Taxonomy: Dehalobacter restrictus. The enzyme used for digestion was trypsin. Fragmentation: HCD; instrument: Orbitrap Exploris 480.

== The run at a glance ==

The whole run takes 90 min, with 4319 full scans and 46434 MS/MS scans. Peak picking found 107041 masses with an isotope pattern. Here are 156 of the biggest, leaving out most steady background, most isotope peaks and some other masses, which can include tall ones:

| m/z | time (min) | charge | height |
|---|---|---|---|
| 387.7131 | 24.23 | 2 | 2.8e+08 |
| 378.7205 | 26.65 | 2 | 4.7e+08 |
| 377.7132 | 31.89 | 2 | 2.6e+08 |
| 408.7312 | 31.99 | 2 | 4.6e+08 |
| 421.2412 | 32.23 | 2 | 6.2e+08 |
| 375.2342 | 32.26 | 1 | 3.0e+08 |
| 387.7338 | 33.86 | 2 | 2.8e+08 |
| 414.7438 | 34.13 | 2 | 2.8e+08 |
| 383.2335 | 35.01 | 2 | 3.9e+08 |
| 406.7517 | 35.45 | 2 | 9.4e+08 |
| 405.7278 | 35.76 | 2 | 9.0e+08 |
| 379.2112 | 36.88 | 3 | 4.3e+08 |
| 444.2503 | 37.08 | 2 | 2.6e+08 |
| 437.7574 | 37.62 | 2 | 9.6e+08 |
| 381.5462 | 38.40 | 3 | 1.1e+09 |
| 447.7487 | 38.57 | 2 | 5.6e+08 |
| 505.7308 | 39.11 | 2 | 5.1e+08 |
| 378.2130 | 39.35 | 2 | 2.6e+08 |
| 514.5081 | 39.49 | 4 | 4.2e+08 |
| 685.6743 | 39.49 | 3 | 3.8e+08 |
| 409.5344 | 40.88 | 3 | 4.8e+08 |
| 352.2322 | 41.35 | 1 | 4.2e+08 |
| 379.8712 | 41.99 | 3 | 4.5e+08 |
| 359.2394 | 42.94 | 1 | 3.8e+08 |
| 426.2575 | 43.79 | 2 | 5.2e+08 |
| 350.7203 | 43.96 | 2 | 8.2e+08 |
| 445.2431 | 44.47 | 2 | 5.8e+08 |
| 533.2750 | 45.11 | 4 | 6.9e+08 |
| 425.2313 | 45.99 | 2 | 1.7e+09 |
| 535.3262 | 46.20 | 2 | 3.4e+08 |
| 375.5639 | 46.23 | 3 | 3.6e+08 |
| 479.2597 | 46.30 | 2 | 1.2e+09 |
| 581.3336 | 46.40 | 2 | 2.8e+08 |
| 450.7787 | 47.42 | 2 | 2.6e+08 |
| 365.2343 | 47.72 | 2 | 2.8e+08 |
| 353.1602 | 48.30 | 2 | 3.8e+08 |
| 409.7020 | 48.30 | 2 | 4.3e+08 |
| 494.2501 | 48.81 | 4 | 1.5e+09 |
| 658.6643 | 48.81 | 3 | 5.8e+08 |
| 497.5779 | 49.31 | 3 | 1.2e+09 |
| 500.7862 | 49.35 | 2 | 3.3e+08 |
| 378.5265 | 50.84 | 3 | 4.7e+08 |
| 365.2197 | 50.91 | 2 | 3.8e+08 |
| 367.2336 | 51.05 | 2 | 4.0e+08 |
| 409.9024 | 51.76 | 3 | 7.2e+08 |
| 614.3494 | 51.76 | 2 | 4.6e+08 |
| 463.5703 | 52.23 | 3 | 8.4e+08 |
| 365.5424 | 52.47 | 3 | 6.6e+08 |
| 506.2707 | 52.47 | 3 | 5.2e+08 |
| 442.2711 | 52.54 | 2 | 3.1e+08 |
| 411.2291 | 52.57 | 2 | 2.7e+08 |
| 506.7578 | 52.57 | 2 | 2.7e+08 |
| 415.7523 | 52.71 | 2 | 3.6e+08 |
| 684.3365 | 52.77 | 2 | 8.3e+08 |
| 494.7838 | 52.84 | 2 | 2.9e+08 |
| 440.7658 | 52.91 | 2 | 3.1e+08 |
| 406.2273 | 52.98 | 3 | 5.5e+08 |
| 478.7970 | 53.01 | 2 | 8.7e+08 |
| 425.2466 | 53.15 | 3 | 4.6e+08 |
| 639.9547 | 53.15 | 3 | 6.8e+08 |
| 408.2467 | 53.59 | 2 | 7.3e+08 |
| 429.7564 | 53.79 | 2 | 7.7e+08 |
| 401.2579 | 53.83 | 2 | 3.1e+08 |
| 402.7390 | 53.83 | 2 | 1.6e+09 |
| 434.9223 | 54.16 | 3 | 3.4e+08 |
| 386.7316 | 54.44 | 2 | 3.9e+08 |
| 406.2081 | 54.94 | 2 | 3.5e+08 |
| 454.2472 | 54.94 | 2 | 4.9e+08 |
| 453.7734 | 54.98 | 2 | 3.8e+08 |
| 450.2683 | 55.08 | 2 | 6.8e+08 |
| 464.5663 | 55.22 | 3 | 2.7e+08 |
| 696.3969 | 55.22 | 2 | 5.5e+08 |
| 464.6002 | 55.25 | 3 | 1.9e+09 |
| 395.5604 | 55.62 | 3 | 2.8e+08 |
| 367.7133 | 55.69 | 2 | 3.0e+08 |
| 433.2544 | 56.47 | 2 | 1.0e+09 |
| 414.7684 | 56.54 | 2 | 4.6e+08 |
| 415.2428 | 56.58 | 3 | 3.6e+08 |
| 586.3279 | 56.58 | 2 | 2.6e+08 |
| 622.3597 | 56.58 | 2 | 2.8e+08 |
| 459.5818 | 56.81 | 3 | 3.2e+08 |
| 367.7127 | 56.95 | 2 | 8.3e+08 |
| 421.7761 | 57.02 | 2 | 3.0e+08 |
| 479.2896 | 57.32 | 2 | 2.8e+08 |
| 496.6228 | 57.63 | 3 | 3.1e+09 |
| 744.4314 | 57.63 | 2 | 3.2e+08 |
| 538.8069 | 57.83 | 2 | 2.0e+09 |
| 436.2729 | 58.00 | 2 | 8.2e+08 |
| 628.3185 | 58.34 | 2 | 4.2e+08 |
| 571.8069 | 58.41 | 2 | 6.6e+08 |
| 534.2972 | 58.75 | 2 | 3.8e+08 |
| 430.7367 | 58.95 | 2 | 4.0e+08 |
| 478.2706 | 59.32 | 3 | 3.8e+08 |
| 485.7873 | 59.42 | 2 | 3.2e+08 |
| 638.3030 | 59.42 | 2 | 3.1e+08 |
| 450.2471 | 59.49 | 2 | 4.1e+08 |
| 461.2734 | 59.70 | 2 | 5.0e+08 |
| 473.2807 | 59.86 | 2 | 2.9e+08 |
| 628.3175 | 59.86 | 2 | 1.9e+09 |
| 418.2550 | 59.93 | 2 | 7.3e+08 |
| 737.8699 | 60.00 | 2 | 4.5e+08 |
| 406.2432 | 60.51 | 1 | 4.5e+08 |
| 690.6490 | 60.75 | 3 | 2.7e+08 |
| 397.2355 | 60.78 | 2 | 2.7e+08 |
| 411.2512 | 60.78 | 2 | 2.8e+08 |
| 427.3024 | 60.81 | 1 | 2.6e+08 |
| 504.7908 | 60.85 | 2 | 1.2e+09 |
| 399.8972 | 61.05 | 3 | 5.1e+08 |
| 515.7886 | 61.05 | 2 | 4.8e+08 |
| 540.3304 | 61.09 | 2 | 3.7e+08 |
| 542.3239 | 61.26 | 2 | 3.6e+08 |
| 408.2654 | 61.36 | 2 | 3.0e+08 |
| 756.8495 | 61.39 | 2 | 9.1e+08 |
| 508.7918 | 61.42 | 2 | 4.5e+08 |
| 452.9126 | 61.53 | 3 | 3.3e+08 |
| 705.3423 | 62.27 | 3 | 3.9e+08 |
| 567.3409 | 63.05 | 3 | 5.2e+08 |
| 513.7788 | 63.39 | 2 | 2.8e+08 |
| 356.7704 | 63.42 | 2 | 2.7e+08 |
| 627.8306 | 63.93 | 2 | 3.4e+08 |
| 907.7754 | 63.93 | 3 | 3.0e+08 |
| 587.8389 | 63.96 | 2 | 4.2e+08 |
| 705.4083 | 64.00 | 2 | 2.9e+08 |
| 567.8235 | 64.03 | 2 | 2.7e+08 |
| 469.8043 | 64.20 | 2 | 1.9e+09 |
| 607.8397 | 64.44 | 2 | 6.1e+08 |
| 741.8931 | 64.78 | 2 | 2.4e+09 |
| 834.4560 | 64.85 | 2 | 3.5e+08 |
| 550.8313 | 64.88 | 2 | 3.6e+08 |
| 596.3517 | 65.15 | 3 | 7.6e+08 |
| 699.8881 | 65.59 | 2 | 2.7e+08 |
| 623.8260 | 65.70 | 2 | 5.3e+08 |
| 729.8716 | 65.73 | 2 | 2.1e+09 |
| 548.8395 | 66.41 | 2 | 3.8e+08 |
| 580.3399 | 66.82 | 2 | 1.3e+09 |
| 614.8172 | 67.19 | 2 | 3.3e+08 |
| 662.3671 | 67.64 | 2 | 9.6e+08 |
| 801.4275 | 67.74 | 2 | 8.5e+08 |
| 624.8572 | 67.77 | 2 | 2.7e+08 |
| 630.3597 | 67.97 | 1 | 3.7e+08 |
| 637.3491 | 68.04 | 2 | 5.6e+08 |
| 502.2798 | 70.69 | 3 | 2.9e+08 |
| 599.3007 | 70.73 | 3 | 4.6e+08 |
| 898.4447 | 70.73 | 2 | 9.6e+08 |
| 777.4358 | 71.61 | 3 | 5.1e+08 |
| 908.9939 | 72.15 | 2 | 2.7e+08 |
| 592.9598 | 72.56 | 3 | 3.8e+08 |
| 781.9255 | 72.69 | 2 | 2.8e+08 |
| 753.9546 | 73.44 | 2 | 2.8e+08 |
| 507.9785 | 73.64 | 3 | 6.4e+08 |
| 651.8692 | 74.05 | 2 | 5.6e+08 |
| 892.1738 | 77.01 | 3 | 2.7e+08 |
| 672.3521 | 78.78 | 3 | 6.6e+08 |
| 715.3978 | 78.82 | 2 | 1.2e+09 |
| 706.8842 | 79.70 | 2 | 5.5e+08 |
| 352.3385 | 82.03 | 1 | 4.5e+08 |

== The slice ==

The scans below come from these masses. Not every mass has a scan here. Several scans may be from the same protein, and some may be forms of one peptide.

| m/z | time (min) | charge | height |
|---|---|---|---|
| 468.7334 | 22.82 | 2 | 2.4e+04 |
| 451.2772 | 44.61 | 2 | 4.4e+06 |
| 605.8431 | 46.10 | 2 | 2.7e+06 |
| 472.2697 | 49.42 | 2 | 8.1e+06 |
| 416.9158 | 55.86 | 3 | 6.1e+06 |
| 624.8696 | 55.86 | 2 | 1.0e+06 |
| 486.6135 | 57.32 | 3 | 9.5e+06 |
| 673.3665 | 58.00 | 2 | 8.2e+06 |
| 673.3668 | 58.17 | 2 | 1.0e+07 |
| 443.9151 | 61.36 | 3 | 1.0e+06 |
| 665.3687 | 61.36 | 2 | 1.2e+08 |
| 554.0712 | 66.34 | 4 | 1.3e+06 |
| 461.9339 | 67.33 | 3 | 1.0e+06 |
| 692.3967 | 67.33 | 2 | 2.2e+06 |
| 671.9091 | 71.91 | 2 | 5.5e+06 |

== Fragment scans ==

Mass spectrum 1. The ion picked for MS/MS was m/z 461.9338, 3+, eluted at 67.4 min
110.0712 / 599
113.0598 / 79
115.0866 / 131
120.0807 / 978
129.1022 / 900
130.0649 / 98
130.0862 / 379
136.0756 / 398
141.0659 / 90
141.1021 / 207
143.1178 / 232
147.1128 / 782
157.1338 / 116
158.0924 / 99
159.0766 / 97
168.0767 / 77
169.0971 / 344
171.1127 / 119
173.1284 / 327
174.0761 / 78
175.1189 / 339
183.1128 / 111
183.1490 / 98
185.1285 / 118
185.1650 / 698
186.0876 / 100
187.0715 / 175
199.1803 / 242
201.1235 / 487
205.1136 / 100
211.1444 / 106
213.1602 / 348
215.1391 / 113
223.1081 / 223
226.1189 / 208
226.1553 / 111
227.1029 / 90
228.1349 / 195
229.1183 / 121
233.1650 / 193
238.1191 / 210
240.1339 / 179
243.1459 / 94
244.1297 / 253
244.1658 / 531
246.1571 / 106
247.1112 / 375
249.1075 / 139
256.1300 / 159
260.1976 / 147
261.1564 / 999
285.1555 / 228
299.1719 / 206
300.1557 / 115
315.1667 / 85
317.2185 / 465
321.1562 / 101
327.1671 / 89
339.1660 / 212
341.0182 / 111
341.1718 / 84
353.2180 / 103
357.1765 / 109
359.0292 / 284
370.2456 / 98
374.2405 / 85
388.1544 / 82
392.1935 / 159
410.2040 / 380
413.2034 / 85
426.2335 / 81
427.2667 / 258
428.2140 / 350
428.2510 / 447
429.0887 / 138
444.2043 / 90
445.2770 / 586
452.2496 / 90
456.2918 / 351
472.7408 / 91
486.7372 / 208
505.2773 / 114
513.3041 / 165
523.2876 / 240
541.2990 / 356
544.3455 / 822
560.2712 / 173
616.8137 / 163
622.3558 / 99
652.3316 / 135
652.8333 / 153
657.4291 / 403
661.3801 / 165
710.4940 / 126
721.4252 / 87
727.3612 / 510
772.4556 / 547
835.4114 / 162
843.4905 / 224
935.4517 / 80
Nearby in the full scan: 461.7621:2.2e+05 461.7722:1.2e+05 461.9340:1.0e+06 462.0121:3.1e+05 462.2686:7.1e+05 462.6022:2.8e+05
Best candidate: APASTIADLVQGIK
Confidence: very strong
From: UDP-glucose 4-epimerase (GQ588_09995, A0A857DKB4)
Peak labels:
* 129.1022 = y(1)-18
* 130.0862 = y(1)-17
* 141.1021 = a(2)
* 147.1128 = y(1)
* 169.0971 = b(2)
* 238.1191 = int(PAS-18)
* 240.1339 = b(3)
* 256.1300 = int(PAS)
* 260.1976 = y(2)
* 285.1555 = int(VQG)
* 299.1719 = a(4)
* 300.1557 = int(IAD)
* 317.2185 = y(3)
* 327.1671 = b(4)
* 357.1765 = int(PAST)
* 410.2040 = b(5)-18
* 427.2667 = y(4)-18
* 428.2140 = b(5)
* 428.2510 = y(4)-17
* 445.2770 = y(4)
* 513.3041 = a(6)
* 523.2876 = b(6)-18
* 541.2990 = b(6)
* 544.3455 = y(5)
* 657.4291 = y(6)
* 727.3612 = b(8)
* 772.4556 = y(7)
* 843.4905 = y(8)

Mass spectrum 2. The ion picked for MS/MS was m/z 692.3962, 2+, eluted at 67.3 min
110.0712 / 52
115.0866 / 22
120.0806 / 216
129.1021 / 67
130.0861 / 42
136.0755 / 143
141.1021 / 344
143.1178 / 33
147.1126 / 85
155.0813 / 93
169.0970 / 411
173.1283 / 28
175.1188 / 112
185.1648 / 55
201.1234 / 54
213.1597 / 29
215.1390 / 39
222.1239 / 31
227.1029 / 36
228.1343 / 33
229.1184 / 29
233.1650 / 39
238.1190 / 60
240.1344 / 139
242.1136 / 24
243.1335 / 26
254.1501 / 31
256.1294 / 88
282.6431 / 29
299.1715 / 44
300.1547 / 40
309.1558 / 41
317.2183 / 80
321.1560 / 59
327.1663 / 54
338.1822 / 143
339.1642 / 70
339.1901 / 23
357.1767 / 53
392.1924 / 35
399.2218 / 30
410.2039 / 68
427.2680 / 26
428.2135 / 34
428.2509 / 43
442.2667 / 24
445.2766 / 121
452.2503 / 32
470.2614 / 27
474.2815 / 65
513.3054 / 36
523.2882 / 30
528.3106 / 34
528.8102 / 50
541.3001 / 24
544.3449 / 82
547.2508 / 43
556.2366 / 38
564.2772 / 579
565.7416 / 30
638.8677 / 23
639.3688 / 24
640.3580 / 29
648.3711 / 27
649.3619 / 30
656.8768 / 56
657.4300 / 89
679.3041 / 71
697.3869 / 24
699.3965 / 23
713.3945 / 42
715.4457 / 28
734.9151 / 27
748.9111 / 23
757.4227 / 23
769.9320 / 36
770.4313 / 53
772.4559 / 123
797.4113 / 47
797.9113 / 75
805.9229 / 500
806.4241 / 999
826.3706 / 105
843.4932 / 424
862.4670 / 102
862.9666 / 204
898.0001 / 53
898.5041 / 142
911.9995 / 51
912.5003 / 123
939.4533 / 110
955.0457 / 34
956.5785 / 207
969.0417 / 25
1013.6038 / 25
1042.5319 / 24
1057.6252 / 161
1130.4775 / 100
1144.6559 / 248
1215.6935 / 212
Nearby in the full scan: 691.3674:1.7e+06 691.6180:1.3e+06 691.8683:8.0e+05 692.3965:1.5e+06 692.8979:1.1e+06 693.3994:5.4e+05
The same neutral mass as scan 1, in a different charge state and at about the same time. The peaks in common include scan 1's b(6), y(1), y(3), y(4), y(5), y(6), y(7) and y(8).
Best candidate: APASTIADLVQGIK
Confidence: very strong
From: UDP-glucose 4-epimerase (GQ588_09995, A0A857DKB4)
Peak labels:
* 129.1021 = y(1)-18
* 130.0861 = y(1)-17
* 141.1021 = a(2)
* 147.1126 = y(1)
* 169.0970 = b(2)
* 222.1239 = b(3)-18
* 238.1190 = int(PAS-18)
* 240.1344 = b(3)
* 256.1294 = int(PAS)
* 299.1715 = a(4)
* 300.1547 = int(IAD)
* 309.1558 = b(4)-18
* 317.2183 = y(3)
* 327.1663 = b(4)
* 357.1767 = int(PAST)
* 399.2218 = int(ADLV)
* 410.2039 = b(5)-18
* 427.2680 = y(4)-18
* 428.2135 = b(5)
* 428.2509 = y(4)-17
* 445.2766 = y(4)
* 470.2614 = int(PASTI)
* 513.3054 = a(6)
* 523.2882 = b(6)-18
* 541.3001 = b(6)
* 544.3449 = y(5)
* 656.8768 = y(13)^2
* 657.4300 = y(6)
* 772.4559 = y(7)
* 843.4932 = y(8)
* 956.5785 = y(9)
* 1057.6252 = y(10)
* 1144.6559 = y(11)
* 1215.6935 = y(12)

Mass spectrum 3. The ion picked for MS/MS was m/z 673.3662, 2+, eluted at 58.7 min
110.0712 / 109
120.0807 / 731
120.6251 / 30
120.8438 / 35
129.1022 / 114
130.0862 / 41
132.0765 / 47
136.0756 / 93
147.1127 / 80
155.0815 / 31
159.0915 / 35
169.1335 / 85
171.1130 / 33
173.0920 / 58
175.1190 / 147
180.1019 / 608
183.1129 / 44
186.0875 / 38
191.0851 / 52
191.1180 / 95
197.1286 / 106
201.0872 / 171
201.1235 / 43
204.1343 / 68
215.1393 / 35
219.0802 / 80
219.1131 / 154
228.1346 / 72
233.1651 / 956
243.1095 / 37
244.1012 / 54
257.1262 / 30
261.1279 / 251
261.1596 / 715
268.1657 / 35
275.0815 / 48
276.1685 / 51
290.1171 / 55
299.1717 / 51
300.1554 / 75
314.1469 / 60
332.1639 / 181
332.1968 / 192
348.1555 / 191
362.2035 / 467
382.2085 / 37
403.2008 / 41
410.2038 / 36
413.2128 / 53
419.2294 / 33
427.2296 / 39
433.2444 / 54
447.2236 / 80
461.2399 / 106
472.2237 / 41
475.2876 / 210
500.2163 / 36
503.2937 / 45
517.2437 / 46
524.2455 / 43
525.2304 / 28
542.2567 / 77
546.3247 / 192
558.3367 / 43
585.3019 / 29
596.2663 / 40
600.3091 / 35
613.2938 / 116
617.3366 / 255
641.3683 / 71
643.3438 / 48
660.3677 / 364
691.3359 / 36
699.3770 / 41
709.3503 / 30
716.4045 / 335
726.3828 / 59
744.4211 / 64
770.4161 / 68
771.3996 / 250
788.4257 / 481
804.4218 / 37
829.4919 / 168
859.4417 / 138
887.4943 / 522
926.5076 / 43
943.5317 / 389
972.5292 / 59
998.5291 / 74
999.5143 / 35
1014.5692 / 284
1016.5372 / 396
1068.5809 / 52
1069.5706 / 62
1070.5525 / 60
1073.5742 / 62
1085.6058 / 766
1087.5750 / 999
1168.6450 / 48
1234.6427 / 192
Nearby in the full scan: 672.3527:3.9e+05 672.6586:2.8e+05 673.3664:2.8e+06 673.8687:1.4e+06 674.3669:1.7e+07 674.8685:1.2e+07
Best candidate: IM(+15.99)AANLVNNLTR
Confidence: very strong
From: Chromosome segregation protein ParM (GQ588_07230, A0A857DGK6)
Peak labels:
* 175.1190 = y(1)
* 197.1286 = b(2)-64
* 257.1262 = int(AAN)
* 261.1279 = b(2)
* 268.1657 = b(3)-64
* 276.1685 = y(2)
* 290.1171 = int(M(+15.99)AA)
* 299.1717 = int(ANL)
* 332.1639 = b(3)
* 403.2008 = b(4)
* 500.2163 = b(5)-17
* 503.2937 = y(4)
* 517.2437 = b(5)
* 600.3091 = y(5)-17
* 617.3366 = y(5)
* 641.3683 = prec-64^2
* 699.3770 = y(6)-17
* 716.4045 = y(6)
* 829.4919 = y(7)
* 926.5076 = y(8)-17
* 943.5317 = y(8)
* 1014.5692 = y(9)
* 1068.5809 = y(10)-17
* 1085.6058 = y(10)
* 1168.6450 = y(11)-64

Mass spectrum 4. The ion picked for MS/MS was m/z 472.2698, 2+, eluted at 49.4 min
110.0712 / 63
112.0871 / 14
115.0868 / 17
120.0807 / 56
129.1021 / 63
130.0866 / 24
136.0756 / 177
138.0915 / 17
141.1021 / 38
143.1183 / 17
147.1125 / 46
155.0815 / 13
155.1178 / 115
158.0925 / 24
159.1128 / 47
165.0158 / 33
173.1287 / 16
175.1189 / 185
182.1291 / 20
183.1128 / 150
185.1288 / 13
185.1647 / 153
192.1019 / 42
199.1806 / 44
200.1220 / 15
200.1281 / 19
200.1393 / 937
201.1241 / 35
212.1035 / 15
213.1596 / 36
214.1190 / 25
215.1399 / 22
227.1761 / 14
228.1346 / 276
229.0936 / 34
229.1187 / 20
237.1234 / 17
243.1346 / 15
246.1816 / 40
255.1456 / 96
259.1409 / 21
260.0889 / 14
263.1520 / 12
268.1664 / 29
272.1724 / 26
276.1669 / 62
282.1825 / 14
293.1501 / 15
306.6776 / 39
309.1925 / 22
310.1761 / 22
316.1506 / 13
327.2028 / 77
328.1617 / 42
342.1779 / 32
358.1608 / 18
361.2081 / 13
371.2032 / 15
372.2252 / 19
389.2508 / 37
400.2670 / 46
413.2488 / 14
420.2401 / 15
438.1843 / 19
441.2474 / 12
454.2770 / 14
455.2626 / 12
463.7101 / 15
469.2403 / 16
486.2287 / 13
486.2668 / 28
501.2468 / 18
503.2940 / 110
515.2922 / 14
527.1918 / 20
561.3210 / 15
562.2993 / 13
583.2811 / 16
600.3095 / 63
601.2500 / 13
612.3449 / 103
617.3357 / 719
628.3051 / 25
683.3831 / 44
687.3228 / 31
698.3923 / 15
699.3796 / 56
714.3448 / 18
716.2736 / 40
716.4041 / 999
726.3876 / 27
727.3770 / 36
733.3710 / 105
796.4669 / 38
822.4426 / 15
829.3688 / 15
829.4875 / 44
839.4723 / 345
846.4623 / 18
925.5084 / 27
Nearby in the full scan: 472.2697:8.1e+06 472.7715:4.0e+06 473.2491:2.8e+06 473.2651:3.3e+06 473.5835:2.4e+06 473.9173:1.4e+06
Relative to scan 3, the neutral mass is about 402.19 Da lighter. Shared peaks include scan 3's y(1), y(2), y(4), y(5), y(6) and y(7).
Best candidate: NLVNNLTR
Confidence: very strong
From: Chromosome segregation protein ParM (GQ588_07230, A0A857DGK6)
Peak labels:
* 112.0871 = immonium R-17
* 158.0925 = y(1)-17
* 175.1189 = y(1)
* 185.1647 = int(LV-28)
* 200.1393 = a(2)
* 213.1596 = int(LV)
* 214.1190 = int(VN)
* 215.1399 = int(LT)
* 228.1346 = b(2)
* 229.0936 = int(NN)
* 259.1409 = y(2)-17
* 276.1669 = y(2)
* 309.1925 = b(3)-18
* 310.1761 = b(3)-17
* 327.2028 = b(3)
* 328.1617 = int(VNN)
* 342.1779 = int(NNL)
* 372.2252 = y(3)-17
* 389.2508 = y(3)
* 413.2488 = a(4)
* 441.2474 = b(4)
* 486.2668 = y(4)-17
* 503.2940 = y(4)
* 600.3095 = y(5)-17
* 617.3357 = y(5)
* 698.3923 = y(6)-18
* 699.3796 = y(6)-17
* 716.4041 = y(6)
* 829.4875 = y(7)

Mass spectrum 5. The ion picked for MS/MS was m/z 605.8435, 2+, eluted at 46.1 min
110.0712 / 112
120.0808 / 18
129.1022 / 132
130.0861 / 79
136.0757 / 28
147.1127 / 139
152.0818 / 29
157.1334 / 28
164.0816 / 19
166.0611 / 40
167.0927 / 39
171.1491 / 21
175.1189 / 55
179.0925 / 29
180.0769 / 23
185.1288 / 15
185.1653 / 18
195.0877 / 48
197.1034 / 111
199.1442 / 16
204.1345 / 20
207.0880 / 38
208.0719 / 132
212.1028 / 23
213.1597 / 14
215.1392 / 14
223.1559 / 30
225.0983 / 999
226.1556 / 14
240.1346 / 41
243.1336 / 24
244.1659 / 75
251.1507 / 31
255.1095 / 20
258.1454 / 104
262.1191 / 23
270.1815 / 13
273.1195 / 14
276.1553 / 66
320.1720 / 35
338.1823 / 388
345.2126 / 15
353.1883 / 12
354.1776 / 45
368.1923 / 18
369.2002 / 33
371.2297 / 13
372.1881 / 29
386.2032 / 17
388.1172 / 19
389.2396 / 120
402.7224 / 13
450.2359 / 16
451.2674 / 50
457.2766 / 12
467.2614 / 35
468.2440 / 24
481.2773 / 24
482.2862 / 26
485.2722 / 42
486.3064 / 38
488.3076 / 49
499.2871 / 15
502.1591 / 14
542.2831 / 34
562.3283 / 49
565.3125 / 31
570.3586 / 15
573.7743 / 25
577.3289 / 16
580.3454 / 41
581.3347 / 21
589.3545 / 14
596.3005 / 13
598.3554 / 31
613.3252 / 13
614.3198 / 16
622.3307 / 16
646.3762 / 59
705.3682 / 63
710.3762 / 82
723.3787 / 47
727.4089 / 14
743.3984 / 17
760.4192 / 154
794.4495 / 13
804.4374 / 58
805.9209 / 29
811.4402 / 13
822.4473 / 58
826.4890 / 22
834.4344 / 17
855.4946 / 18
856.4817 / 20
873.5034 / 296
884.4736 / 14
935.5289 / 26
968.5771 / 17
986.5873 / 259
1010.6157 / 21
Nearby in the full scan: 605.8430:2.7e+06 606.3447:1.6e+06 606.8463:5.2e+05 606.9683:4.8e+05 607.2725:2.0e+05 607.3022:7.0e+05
Best candidate: unidentified

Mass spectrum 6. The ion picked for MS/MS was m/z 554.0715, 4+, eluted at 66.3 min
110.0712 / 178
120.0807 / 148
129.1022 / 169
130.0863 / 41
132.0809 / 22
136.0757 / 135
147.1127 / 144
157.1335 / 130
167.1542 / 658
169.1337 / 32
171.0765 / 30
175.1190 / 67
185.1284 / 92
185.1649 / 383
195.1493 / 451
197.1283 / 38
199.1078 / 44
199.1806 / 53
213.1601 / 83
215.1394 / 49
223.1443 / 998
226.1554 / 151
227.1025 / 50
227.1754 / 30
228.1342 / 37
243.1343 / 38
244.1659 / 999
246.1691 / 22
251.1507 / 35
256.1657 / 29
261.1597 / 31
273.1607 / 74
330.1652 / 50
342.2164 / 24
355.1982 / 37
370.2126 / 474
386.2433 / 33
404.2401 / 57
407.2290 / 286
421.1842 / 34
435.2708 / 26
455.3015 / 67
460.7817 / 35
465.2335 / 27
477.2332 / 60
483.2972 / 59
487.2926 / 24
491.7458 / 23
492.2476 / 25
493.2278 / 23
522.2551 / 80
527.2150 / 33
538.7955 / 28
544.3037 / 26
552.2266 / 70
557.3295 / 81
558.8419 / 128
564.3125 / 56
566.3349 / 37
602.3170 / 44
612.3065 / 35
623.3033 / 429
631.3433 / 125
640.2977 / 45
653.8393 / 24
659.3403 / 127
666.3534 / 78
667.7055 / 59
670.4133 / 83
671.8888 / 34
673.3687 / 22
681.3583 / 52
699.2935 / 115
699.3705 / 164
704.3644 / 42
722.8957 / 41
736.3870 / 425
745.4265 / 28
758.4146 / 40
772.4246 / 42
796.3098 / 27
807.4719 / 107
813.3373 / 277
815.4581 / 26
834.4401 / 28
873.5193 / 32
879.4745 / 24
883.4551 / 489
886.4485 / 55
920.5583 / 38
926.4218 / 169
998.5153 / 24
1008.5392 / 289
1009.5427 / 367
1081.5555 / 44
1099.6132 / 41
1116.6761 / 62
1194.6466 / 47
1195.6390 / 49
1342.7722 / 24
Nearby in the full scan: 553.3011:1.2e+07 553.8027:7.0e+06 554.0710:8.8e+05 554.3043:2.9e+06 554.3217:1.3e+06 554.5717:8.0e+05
Best candidate: VILESMVVPEPVIHIAIEPK
Confidence: moderate
Peak labels:
* 110.0712 = immonium H
* 129.1022 = y(1)-18
* 130.0863 = y(1)-17
* 147.1127 = y(1)
* 185.1649 = a(2)
* 195.1493 = b(2)-18
* 213.1601 = b(2)
* 226.1554 = y(2)-18
* 244.1659 = y(2)
* 330.1652 = int(LES)
* 355.1982 = y(3)-18
* 404.2401 = y(7)^2
* 435.2708 = int(IHIA)
* 460.7817 = y(8)^2
* 557.3295 = y(5)
* 558.8419 = y(10)^2
* 667.7055 = y(18)^3
* 670.4133 = y(6)
* 671.8888 = y(12)^2
* 673.3687 = int(PEPVIH)
* 772.4246 = b(7)
* 807.4719 = y(7)
* 920.5583 = y(8)
* 1116.6761 = y(10)
* 1194.6466 = b(11)
* 1342.7722 = y(12)

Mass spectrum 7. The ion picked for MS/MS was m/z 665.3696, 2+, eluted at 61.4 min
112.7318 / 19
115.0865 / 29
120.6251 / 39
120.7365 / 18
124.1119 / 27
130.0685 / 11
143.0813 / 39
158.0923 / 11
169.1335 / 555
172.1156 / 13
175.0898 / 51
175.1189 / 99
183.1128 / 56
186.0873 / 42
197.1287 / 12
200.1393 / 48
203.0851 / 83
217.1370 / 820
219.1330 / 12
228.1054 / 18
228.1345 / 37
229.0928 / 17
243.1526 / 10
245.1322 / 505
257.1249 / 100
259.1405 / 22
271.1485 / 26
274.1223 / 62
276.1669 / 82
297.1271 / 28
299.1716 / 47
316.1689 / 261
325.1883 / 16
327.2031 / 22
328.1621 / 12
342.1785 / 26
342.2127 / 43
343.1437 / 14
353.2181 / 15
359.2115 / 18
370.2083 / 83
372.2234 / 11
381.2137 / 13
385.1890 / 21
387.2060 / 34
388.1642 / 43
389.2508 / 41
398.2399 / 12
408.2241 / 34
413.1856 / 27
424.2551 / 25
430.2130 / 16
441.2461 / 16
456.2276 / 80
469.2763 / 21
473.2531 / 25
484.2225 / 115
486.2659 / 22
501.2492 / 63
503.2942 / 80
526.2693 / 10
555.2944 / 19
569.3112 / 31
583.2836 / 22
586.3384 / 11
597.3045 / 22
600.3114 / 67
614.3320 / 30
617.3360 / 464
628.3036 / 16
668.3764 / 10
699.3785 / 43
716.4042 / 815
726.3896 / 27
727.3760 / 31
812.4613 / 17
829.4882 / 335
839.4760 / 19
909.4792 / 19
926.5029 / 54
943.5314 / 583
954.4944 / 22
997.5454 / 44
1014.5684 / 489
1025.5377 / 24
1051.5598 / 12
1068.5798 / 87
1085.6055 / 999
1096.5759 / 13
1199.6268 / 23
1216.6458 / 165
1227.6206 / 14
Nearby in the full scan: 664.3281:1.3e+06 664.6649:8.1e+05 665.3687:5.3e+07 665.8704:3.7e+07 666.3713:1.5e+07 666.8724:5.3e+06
Against scan 3, the neutral mass is about 15.99 Da lighter. Shared peaks include that scan's y(2), y(4), y(5), y(6), y(7), y(8), y(9) and y(10). Shifted by that mass: that scan's b(2) to 245.1322, b(3) to 316.1689, b(4) to 387.2060, b(5) to 501.2492.
Best candidate: IMAANLVNNLTR
Confidence: very strong
From: Chromosome segregation protein ParM (GQ588_07230, A0A857DGK6)
Peak labels:
* 115.0865 = int(AA-28)
* 143.0813 = int(AA)
* 158.0923 = y(1)-17
* 175.0898 = int(MA-28)
* 175.1189 = y(1)
* 186.0873 = int(AN)
* 200.1393 = int(NL-28)
* 203.0851 = int(MA)
* 217.1370 = a(2)
* 228.1345 = int(NL)
* 229.0928 = int(NN)
* 245.1322 = b(2)
* 257.1249 = int(AAN)
* 259.1405 = y(2)-17
* 274.1223 = int(MAA)
* 276.1669 = y(2)
* 299.1716 = int(ANL)
* 316.1689 = b(3)
* 327.2031 = int(NLV)
* 328.1621 = int(VNN)
* 342.1785 = int(NNL)
* 359.2115 = a(4)
* 370.2083 = int(AANL)
* 372.2234 = y(3)-17
* 387.2060 = b(4)
* 388.1642 = int(MAAN)
* 389.2508 = y(3)
* 398.2399 = int(ANLV)
* 441.2461 = int(NLVN)
* 473.2531 = a(5)
* 484.2225 = b(5)-17
* 486.2659 = y(4)-17
* 501.2492 = b(5)
* 503.2942 = y(4)
* 586.3384 = a(6)
* 597.3045 = b(6)-17
* 600.3114 = y(5)-17
* 614.3320 = b(6)
* 617.3360 = y(5)
* 699.3785 = y(6)-17
* 716.4042 = y(6)
* 812.4613 = y(7)-17
* 829.4882 = y(7)
* 926.5029 = y(8)-17
* 943.5314 = y(8)
* 997.5454 = y(9)-17
* 1014.5684 = y(9)
* 1068.5798 = y(10)-17
* 1085.6055 = y(10)
* 1199.6268 = y(11)-17
* 1216.6458 = y(11)

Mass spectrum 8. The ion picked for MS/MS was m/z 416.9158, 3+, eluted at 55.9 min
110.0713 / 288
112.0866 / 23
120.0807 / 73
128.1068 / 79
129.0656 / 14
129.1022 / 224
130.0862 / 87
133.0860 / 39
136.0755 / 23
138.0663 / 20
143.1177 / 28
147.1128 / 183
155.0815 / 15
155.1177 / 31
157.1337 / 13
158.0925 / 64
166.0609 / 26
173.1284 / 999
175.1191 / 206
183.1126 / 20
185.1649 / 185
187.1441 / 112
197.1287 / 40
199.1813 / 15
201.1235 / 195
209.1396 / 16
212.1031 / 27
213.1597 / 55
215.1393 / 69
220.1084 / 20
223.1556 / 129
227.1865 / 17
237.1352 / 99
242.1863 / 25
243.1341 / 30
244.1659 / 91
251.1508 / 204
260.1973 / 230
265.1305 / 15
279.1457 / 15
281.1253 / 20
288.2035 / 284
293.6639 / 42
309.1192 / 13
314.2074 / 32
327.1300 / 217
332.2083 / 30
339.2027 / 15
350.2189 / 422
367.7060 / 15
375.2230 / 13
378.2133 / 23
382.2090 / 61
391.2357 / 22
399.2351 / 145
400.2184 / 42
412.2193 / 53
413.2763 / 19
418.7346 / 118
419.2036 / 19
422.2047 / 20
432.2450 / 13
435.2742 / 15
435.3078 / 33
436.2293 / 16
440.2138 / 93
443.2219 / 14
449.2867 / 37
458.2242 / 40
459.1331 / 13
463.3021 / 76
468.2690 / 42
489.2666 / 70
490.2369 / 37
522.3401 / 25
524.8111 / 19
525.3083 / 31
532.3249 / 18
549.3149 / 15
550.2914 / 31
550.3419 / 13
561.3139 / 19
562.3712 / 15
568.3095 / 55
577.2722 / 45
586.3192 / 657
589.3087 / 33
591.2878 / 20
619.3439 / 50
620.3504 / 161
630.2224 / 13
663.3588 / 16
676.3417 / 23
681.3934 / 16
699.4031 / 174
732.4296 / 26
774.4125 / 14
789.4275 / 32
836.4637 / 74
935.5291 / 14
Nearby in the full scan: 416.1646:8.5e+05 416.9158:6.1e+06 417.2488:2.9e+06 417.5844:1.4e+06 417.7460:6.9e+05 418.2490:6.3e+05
Best candidate: TVIVHLPGGDLK
Confidence: very strong
From: Diaminopimelate epimerase (dapF, A0A857DKN6)
Peak labels:
* 110.0713 = immonium H
* 129.1022 = y(1)-18
* 130.0862 = y(1)-17
* 147.1128 = y(1)
* 155.0815 = int(PG)
* 173.1284 = a(2)
* 183.1126 = b(2)-18
* 185.1649 = int(VI-28)
* 201.1235 = b(2)
* 209.1396 = int(VH-28)
* 212.1031 = int(PGG)
* 213.1597 = int(VI)
* 223.1556 = int(HL-28)
* 237.1352 = int(VH)
* 242.1863 = y(2)-18
* 251.1508 = int(HL)
* 260.1973 = y(2)
* 293.6639 = y(6)^2
* 314.2074 = b(3)
* 327.1300 = int(PGGD)
* 350.2189 = int(IVH)
* 375.2230 = y(3)
* 413.2763 = b(4)
* 418.7346 = y(8)^2
* 432.2450 = y(4)
* 440.2138 = int(PGGDL)
* 449.2867 = int(VIVH)
* 463.3021 = int(IVHL)
* 468.2690 = y(9)^2
* 489.2666 = y(5)
* 524.8111 = y(10)^2
* 532.3249 = b(5)-18
* 568.3095 = y(6)-18
* 586.3192 = y(6)
* 681.3934 = y(7)-18
* 699.4031 = y(7)
* 836.4637 = y(8)
* 935.5291 = y(9)

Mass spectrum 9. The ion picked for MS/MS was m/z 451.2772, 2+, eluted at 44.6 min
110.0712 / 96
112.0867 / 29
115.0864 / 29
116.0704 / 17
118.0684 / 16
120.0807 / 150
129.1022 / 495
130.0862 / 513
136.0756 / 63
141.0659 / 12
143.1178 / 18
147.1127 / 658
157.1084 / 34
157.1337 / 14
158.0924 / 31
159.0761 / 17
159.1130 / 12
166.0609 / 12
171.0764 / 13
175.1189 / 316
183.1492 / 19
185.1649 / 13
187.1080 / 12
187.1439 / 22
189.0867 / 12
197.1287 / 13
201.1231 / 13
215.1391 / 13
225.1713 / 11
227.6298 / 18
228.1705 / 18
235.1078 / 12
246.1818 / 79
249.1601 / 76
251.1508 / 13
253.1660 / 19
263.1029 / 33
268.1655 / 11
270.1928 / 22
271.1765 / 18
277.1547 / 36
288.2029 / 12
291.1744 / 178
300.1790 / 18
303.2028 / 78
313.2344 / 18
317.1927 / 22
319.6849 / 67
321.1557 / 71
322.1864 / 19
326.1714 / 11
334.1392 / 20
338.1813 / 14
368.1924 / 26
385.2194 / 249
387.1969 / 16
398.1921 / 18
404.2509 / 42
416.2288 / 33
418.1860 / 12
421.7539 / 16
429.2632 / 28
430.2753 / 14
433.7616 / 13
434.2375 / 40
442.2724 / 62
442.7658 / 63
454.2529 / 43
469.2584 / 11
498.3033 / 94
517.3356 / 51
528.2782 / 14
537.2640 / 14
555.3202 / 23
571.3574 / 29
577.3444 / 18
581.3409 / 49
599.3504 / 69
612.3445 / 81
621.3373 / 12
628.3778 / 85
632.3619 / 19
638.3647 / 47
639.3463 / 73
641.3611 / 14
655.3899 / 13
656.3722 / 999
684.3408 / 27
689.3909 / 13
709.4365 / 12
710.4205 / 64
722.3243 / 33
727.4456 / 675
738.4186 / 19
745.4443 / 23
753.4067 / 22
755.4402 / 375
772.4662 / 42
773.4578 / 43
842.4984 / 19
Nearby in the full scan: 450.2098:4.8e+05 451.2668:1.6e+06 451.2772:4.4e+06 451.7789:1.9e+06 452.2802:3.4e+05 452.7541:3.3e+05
Best candidate: RLDITGVK
Confidence: very strong
From: UDP-glucose 4-epimerase (GQ588_09995, A0A857DKB4)
Peak labels:
* 112.0867 = immonium R-17
* 129.1022 = y(1)-18
* 130.0862 = y(1)-17
* 141.0659 = int(TG-18)
* 147.1127 = y(1)
* 159.0761 = int(TG)
* 187.1439 = int(IT-28)
* 197.1287 = int(IT-18)
* 215.1391 = int(IT)
* 228.1705 = y(2)-18
* 246.1818 = y(2)
* 253.1660 = b(2)-17
* 270.1928 = b(2)
* 291.1744 = b(5)-18^2
* 300.1790 = b(5)^2
* 303.2028 = y(3)
* 319.6849 = b(6)-18^2
* 368.1924 = b(3)-17
* 385.2194 = b(3)
* 404.2509 = y(4)
* 442.2724 = prec-18^2
* 442.7658 = prec-17^2
* 498.3033 = b(4)
* 517.3356 = y(5)
* 571.3574 = a(5)
* 581.3409 = b(5)-18
* 599.3504 = b(5)
* 628.3778 = a(6)
* 632.3619 = y(6)
* 638.3647 = b(6)-18
* 639.3463 = b(6)-17
* 656.3722 = b(6)
* 727.4456 = a(7)
* 738.4186 = b(7)-17
* 745.4443 = y(7)
* 755.4402 = b(7)

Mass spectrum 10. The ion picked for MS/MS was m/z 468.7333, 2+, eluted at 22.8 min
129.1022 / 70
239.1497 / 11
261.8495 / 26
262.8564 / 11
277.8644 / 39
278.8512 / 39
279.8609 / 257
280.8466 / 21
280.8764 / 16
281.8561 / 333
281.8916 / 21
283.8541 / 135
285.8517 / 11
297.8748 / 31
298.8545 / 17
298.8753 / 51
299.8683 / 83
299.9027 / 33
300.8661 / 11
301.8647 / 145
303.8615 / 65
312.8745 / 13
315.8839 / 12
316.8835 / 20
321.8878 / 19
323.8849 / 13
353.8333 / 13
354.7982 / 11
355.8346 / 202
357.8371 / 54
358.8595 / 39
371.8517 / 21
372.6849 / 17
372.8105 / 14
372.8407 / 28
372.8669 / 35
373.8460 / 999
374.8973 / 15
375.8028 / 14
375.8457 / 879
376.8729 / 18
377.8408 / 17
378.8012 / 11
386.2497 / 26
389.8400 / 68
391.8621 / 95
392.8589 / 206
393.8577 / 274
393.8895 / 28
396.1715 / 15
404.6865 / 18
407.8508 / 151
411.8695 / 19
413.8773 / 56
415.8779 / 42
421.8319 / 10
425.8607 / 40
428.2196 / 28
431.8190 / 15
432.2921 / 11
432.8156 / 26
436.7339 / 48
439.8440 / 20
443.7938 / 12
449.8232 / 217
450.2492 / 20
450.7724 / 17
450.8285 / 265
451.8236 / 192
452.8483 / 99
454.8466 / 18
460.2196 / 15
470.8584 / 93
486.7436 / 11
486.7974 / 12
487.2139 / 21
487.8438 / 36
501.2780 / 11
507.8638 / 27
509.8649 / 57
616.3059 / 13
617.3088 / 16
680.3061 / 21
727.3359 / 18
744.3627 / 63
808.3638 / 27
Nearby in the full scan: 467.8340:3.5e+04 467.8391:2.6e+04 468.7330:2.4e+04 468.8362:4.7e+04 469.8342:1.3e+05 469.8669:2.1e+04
Best candidate: KQDDM(+15.99)RK
Confidence: moderate
From: UDP-glucose 4-epimerase (GQ588_09995, A0A857DKB4), if the peptide is right
Peak labels:
* 129.1022 = y(1)-18
* 239.1497 = b(2)-18
* 372.6849 = y(6)-64^2
* 386.2497 = y(3)-64
* 396.1715 = y(6)-17^2
* 404.6865 = y(6)^2
* 436.7339 = prec-64^2
* 450.2492 = y(3)
* 460.2196 = prec-17^2
* 487.2139 = b(4)
* 501.2780 = y(4)-64
* 616.3059 = y(5)-64
* 680.3061 = y(5)
* 744.3627 = y(6)-64
* 808.3638 = y(6)

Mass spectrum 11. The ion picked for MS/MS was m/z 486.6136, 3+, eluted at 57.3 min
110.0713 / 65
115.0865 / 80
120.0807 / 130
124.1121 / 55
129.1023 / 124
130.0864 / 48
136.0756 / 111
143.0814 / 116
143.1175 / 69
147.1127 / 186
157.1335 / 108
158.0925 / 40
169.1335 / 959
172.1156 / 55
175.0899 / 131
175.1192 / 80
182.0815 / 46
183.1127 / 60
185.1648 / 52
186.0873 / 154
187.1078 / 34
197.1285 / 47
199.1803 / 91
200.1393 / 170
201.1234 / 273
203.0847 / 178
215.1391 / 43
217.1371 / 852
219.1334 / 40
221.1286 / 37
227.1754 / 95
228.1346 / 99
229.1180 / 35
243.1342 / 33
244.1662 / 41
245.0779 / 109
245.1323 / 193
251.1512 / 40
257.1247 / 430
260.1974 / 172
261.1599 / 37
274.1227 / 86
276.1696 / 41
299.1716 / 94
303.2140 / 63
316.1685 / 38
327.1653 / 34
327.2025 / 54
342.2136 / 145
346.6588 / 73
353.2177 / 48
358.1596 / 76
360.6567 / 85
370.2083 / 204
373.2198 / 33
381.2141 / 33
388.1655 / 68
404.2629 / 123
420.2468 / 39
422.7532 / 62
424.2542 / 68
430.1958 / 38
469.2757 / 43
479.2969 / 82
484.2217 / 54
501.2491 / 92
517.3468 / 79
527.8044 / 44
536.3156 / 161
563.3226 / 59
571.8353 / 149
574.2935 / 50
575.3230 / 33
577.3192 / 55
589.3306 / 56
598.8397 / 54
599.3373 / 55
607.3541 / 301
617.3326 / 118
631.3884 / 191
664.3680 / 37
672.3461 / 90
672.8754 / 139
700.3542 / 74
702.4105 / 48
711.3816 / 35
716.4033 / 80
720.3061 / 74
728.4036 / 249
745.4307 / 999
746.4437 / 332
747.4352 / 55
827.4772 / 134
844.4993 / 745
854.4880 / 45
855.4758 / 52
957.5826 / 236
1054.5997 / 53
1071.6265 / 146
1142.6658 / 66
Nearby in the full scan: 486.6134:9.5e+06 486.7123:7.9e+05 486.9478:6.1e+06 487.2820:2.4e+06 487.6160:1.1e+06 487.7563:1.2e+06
Compared with scan 7, this peptide measures about 128.09 Da heavier. The peaks in common include that scan's b(2), b(3) and b(5). Shifted by that mass: that scan's y(1) to 303.2140 (y(2) here), y(2) to 404.2629 (y(3) here), y(3) to 517.3468 (y(4) here), y(4) to 631.3884 (y(5) here), y(5) to 745.4307 (y(6) here).
Best candidate: IMAANLVNNLTRK
Confidence: very strong
From: Chromosome segregation protein ParM (GQ588_07230, A0A857DGK6)
Peak labels:
* 115.0865 = int(AA-28)
* 129.1023 = y(1)-18
* 130.0864 = y(1)-17
* 143.0814 = int(AA)
* 147.1127 = y(1)
* 158.0925 = int(AN-28)
* 175.0899 = int(MA-28)
* 186.0873 = int(AN)
* 197.1285 = int(LT-18)
* 200.1393 = int(NL-28)
* 203.0847 = int(MA)
* 215.1391 = int(LT)
* 217.1371 = a(2)
* 228.1346 = int(NL)
* 245.1323 = b(2)
* 257.1247 = int(AAN)
* 274.1227 = int(MAA)
* 299.1716 = int(ANL)
* 303.2140 = y(2)
* 316.1685 = b(3)
* 327.2025 = int(NLV)
* 370.2083 = int(AANL)
* 373.2198 = y(6)^2
* 388.1655 = int(MAAN)
* 404.2629 = y(3)
* 422.7532 = y(7)^2
* 479.2969 = y(8)^2
* 484.2217 = b(5)-17
* 501.2491 = b(5)
* 517.3468 = y(4)
* 527.8044 = y(9)-17^2
* 536.3156 = y(9)^2
* 563.3226 = y(10)-17^2
* 571.8353 = y(10)^2
* 598.8397 = y(11)-17^2
* 599.3373 = y(11)-17^2 isotope
* 607.3541 = y(11)^2
* 631.3884 = y(5)
* 672.8754 = y(12)^2
* 728.4036 = y(6)-17
* 745.4307 = y(6)
* 827.4772 = y(7)-17
* 844.4993 = y(7)
* 957.5826 = y(8)
* 1054.5997 = y(9)-17
* 1071.6265 = y(9)
* 1142.6658 = y(10)

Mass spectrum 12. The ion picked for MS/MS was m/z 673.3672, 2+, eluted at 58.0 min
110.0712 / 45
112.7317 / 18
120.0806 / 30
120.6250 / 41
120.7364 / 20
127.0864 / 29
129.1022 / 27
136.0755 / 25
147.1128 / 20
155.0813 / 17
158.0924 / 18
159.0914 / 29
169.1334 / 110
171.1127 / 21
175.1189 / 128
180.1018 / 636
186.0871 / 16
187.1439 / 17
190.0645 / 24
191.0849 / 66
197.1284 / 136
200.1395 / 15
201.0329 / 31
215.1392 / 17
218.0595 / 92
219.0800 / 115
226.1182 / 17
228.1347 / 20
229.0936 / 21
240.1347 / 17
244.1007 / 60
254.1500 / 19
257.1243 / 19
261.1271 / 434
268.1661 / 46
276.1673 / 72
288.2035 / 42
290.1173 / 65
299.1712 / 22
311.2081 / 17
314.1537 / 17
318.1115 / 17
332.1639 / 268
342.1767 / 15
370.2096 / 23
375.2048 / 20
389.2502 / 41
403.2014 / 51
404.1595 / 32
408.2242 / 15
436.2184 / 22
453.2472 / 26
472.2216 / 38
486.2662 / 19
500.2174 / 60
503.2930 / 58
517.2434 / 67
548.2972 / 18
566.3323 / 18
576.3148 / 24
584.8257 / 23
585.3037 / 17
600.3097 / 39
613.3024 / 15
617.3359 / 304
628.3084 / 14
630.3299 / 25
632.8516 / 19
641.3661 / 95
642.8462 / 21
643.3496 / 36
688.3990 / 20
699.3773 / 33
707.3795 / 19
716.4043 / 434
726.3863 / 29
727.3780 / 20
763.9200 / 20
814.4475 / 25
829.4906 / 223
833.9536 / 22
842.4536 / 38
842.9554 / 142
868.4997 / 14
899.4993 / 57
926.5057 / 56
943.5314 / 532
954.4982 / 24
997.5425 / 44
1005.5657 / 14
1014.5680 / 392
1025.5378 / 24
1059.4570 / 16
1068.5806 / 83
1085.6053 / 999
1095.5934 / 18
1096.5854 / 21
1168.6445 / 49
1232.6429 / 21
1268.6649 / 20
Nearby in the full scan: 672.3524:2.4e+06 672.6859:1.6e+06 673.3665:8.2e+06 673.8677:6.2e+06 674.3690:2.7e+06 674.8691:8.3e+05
Same precursor as scan 3. Shared peaks include scan 3's y(2), y(4), y(5), y(6), y(7), y(8), y(9) and y(10).
Best candidate: IM(+15.99)AANLVNNLTR
Confidence: very strong
From: Chromosome segregation protein ParM (GQ588_07230, A0A857DGK6)
Peak labels:
* 158.0924 = y(1)-17
* 175.1189 = y(1)
* 186.0871 = int(AN)
* 187.1439 = int(LT-28)
* 191.0849 = int(M(+15.99)A-28)
* 197.1284 = b(2)-64
* 200.1395 = int(NL-28)
* 215.1392 = int(LT)
* 219.0800 = int(M(+15.99)A)
* 228.1347 = int(NL)
* 229.0936 = int(NN)
* 257.1243 = int(AAN)
* 261.1271 = b(2)
* 268.1661 = b(3)-64
* 276.1673 = y(2)
* 290.1173 = int(M(+15.99)AA)
* 299.1712 = int(ANL)
* 314.1537 = b(3)-18
* 332.1639 = b(3)
* 342.1767 = int(NNL)
* 370.2096 = int(AANL)
* 375.2048 = a(4)
* 389.2502 = y(3)
* 403.2014 = b(4)
* 404.1595 = int(M(+15.99)AAN)
* 453.2472 = b(5)-64
* 486.2662 = y(4)-17
* 500.2174 = b(5)-17
* 503.2930 = y(4)
* 517.2434 = b(5)
* 566.3323 = b(6)-64
* 600.3097 = y(5)-17
* 613.3024 = b(6)-17
* 617.3359 = y(5)
* 630.3299 = b(6)
* 641.3661 = prec-64^2
* 699.3773 = y(6)-17
* 716.4043 = y(6)
* 829.4906 = y(7)
* 926.5057 = y(8)-17
* 943.5314 = y(8)
* 997.5425 = y(9)-17
* 1014.5680 = y(9)
* 1068.5806 = y(10)-17
* 1085.6053 = y(10)
* 1168.6445 = y(11)-64
* 1232.6429 = y(11)

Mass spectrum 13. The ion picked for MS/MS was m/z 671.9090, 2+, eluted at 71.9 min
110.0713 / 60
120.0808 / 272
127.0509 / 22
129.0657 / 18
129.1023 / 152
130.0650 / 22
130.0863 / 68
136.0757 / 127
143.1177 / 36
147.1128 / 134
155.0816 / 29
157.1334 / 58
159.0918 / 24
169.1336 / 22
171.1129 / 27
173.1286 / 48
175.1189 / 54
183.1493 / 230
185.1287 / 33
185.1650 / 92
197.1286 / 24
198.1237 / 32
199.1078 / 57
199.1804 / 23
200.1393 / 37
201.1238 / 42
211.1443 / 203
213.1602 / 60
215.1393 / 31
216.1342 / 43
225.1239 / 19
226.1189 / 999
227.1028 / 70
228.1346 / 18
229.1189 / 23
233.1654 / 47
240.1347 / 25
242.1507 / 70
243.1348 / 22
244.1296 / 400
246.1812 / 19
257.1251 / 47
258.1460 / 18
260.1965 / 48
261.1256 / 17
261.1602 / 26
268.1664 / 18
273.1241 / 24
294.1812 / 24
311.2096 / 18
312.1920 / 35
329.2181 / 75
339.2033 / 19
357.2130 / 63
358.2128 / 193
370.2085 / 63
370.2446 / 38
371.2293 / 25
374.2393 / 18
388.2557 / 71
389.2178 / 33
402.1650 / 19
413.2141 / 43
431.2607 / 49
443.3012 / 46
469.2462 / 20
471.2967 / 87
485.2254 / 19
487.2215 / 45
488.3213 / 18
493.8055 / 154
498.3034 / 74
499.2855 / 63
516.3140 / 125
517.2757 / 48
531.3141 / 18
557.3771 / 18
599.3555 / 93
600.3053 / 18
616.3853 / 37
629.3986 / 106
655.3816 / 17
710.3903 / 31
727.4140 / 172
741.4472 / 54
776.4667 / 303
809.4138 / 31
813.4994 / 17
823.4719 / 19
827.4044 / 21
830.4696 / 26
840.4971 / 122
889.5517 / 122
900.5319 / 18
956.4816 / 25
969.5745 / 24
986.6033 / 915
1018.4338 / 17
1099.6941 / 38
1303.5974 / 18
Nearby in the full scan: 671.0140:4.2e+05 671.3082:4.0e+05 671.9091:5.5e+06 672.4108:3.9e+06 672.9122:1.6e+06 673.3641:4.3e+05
Best candidate: GSVIPLFIQQIK
Confidence: very strong
From: UDP-glucose 4-epimerase (GQ588_09995, A0A857DKB4)
Peak labels:
* 120.0808 = immonium F
* 127.0509 = b(2)-18
* 129.1023 = y(1)-18
* 130.0863 = y(1)-17
* 147.1128 = y(1)
* 183.1493 = int(IP-28)
* 185.1650 = int(VI-28)
* 211.1443 = int(IP)
* 213.1602 = int(VI)
* 216.1342 = a(3)
* 226.1189 = b(3)-18
* 233.1654 = int(LF-28)
* 242.1507 = int(IQ)
* 244.1296 = b(3)
* 257.1251 = int(QQ)
* 260.1965 = y(2)
* 261.1602 = int(LF)
* 329.2181 = a(4)
* 339.2033 = b(4)-18
* 357.2130 = b(4)
* 358.2128 = int(PLF)
* 370.2085 = int(IQQ)
* 370.2446 = y(3)-18
* 371.2293 = y(3)-17
* 388.2557 = y(3)
* 389.2178 = int(FIQ)
* 471.2967 = int(IPLF)
* 493.8055 = y(8)^2
* 498.3034 = y(4)-18
* 499.2855 = y(4)-17
* 516.3140 = y(4)
* 517.2757 = int(FIQQ)
* 599.3555 = int(PLFIQ)
* 629.3986 = y(5)
* 727.4140 = int(PLFIQQ)
* 776.4667 = y(6)
* 889.5517 = y(7)
* 969.5745 = y(8)-17
* 986.6033 = y(8)
* 1099.6941 = y(9)

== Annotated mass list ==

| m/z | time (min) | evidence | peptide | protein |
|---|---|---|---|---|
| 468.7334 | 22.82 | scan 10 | KQDDM(+15.99)RK (uncertain) | UDP-glucose 4-epimerase (A0A857DKB4), if the peptide is right |
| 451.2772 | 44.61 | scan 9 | RLDITGVK | UDP-glucose 4-epimerase (A0A857DKB4) |
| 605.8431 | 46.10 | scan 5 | unassigned | - |
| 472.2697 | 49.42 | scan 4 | NLVNNLTR | Chromosome segregation protein ParM (A0A857DGK6) |
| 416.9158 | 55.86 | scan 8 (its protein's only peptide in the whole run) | TVIVHLPGGDLK | dapF (rests on one peptide) |
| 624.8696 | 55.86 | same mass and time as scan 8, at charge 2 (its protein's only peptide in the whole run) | TVIVHLPGGDLK | dapF (rests on one peptide) |
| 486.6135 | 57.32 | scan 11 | IMAANLVNNLTRK | Chromosome segregation protein ParM (A0A857DGK6) |
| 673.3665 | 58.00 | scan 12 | IM(+15.99)AANLVNNLTR | Chromosome segregation protein ParM (A0A857DGK6) |
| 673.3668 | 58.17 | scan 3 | IM(+15.99)AANLVNNLTR | Chromosome segregation protein ParM (A0A857DGK6) |
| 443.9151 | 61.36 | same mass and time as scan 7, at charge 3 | IMAANLVNNLTR | Chromosome segregation protein ParM (A0A857DGK6) |
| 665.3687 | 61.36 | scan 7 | IMAANLVNNLTR | Chromosome segregation protein ParM (A0A857DGK6) |
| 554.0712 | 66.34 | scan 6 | VILESMVVPEPVIHIAIEPK (uncertain) | - |
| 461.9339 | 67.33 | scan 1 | APASTIADLVQGIK | UDP-glucose 4-epimerase (A0A857DKB4) |
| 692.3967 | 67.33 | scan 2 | APASTIADLVQGIK | UDP-glucose 4-epimerase (A0A857DKB4) |
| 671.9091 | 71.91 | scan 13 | GSVIPLFIQQIK | UDP-glucose 4-epimerase (A0A857DKB4) |

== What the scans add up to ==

- Scans 1, 2, 9 and 13: 3 peptides of UDP-glucose 4-epimerase (GQ588_09995, A0A857DKB4). These scans cover residues 172-183, 226-239 and 314-321 of its 337 residues. Scan 10 may belong here too.
- Scans 3, 4, 7, 11 and 12: 3 peptides of Chromosome segregation protein ParM (GQ588_07230, A0A857DGK6). These scans cover residues 352-364 of its 368 residues.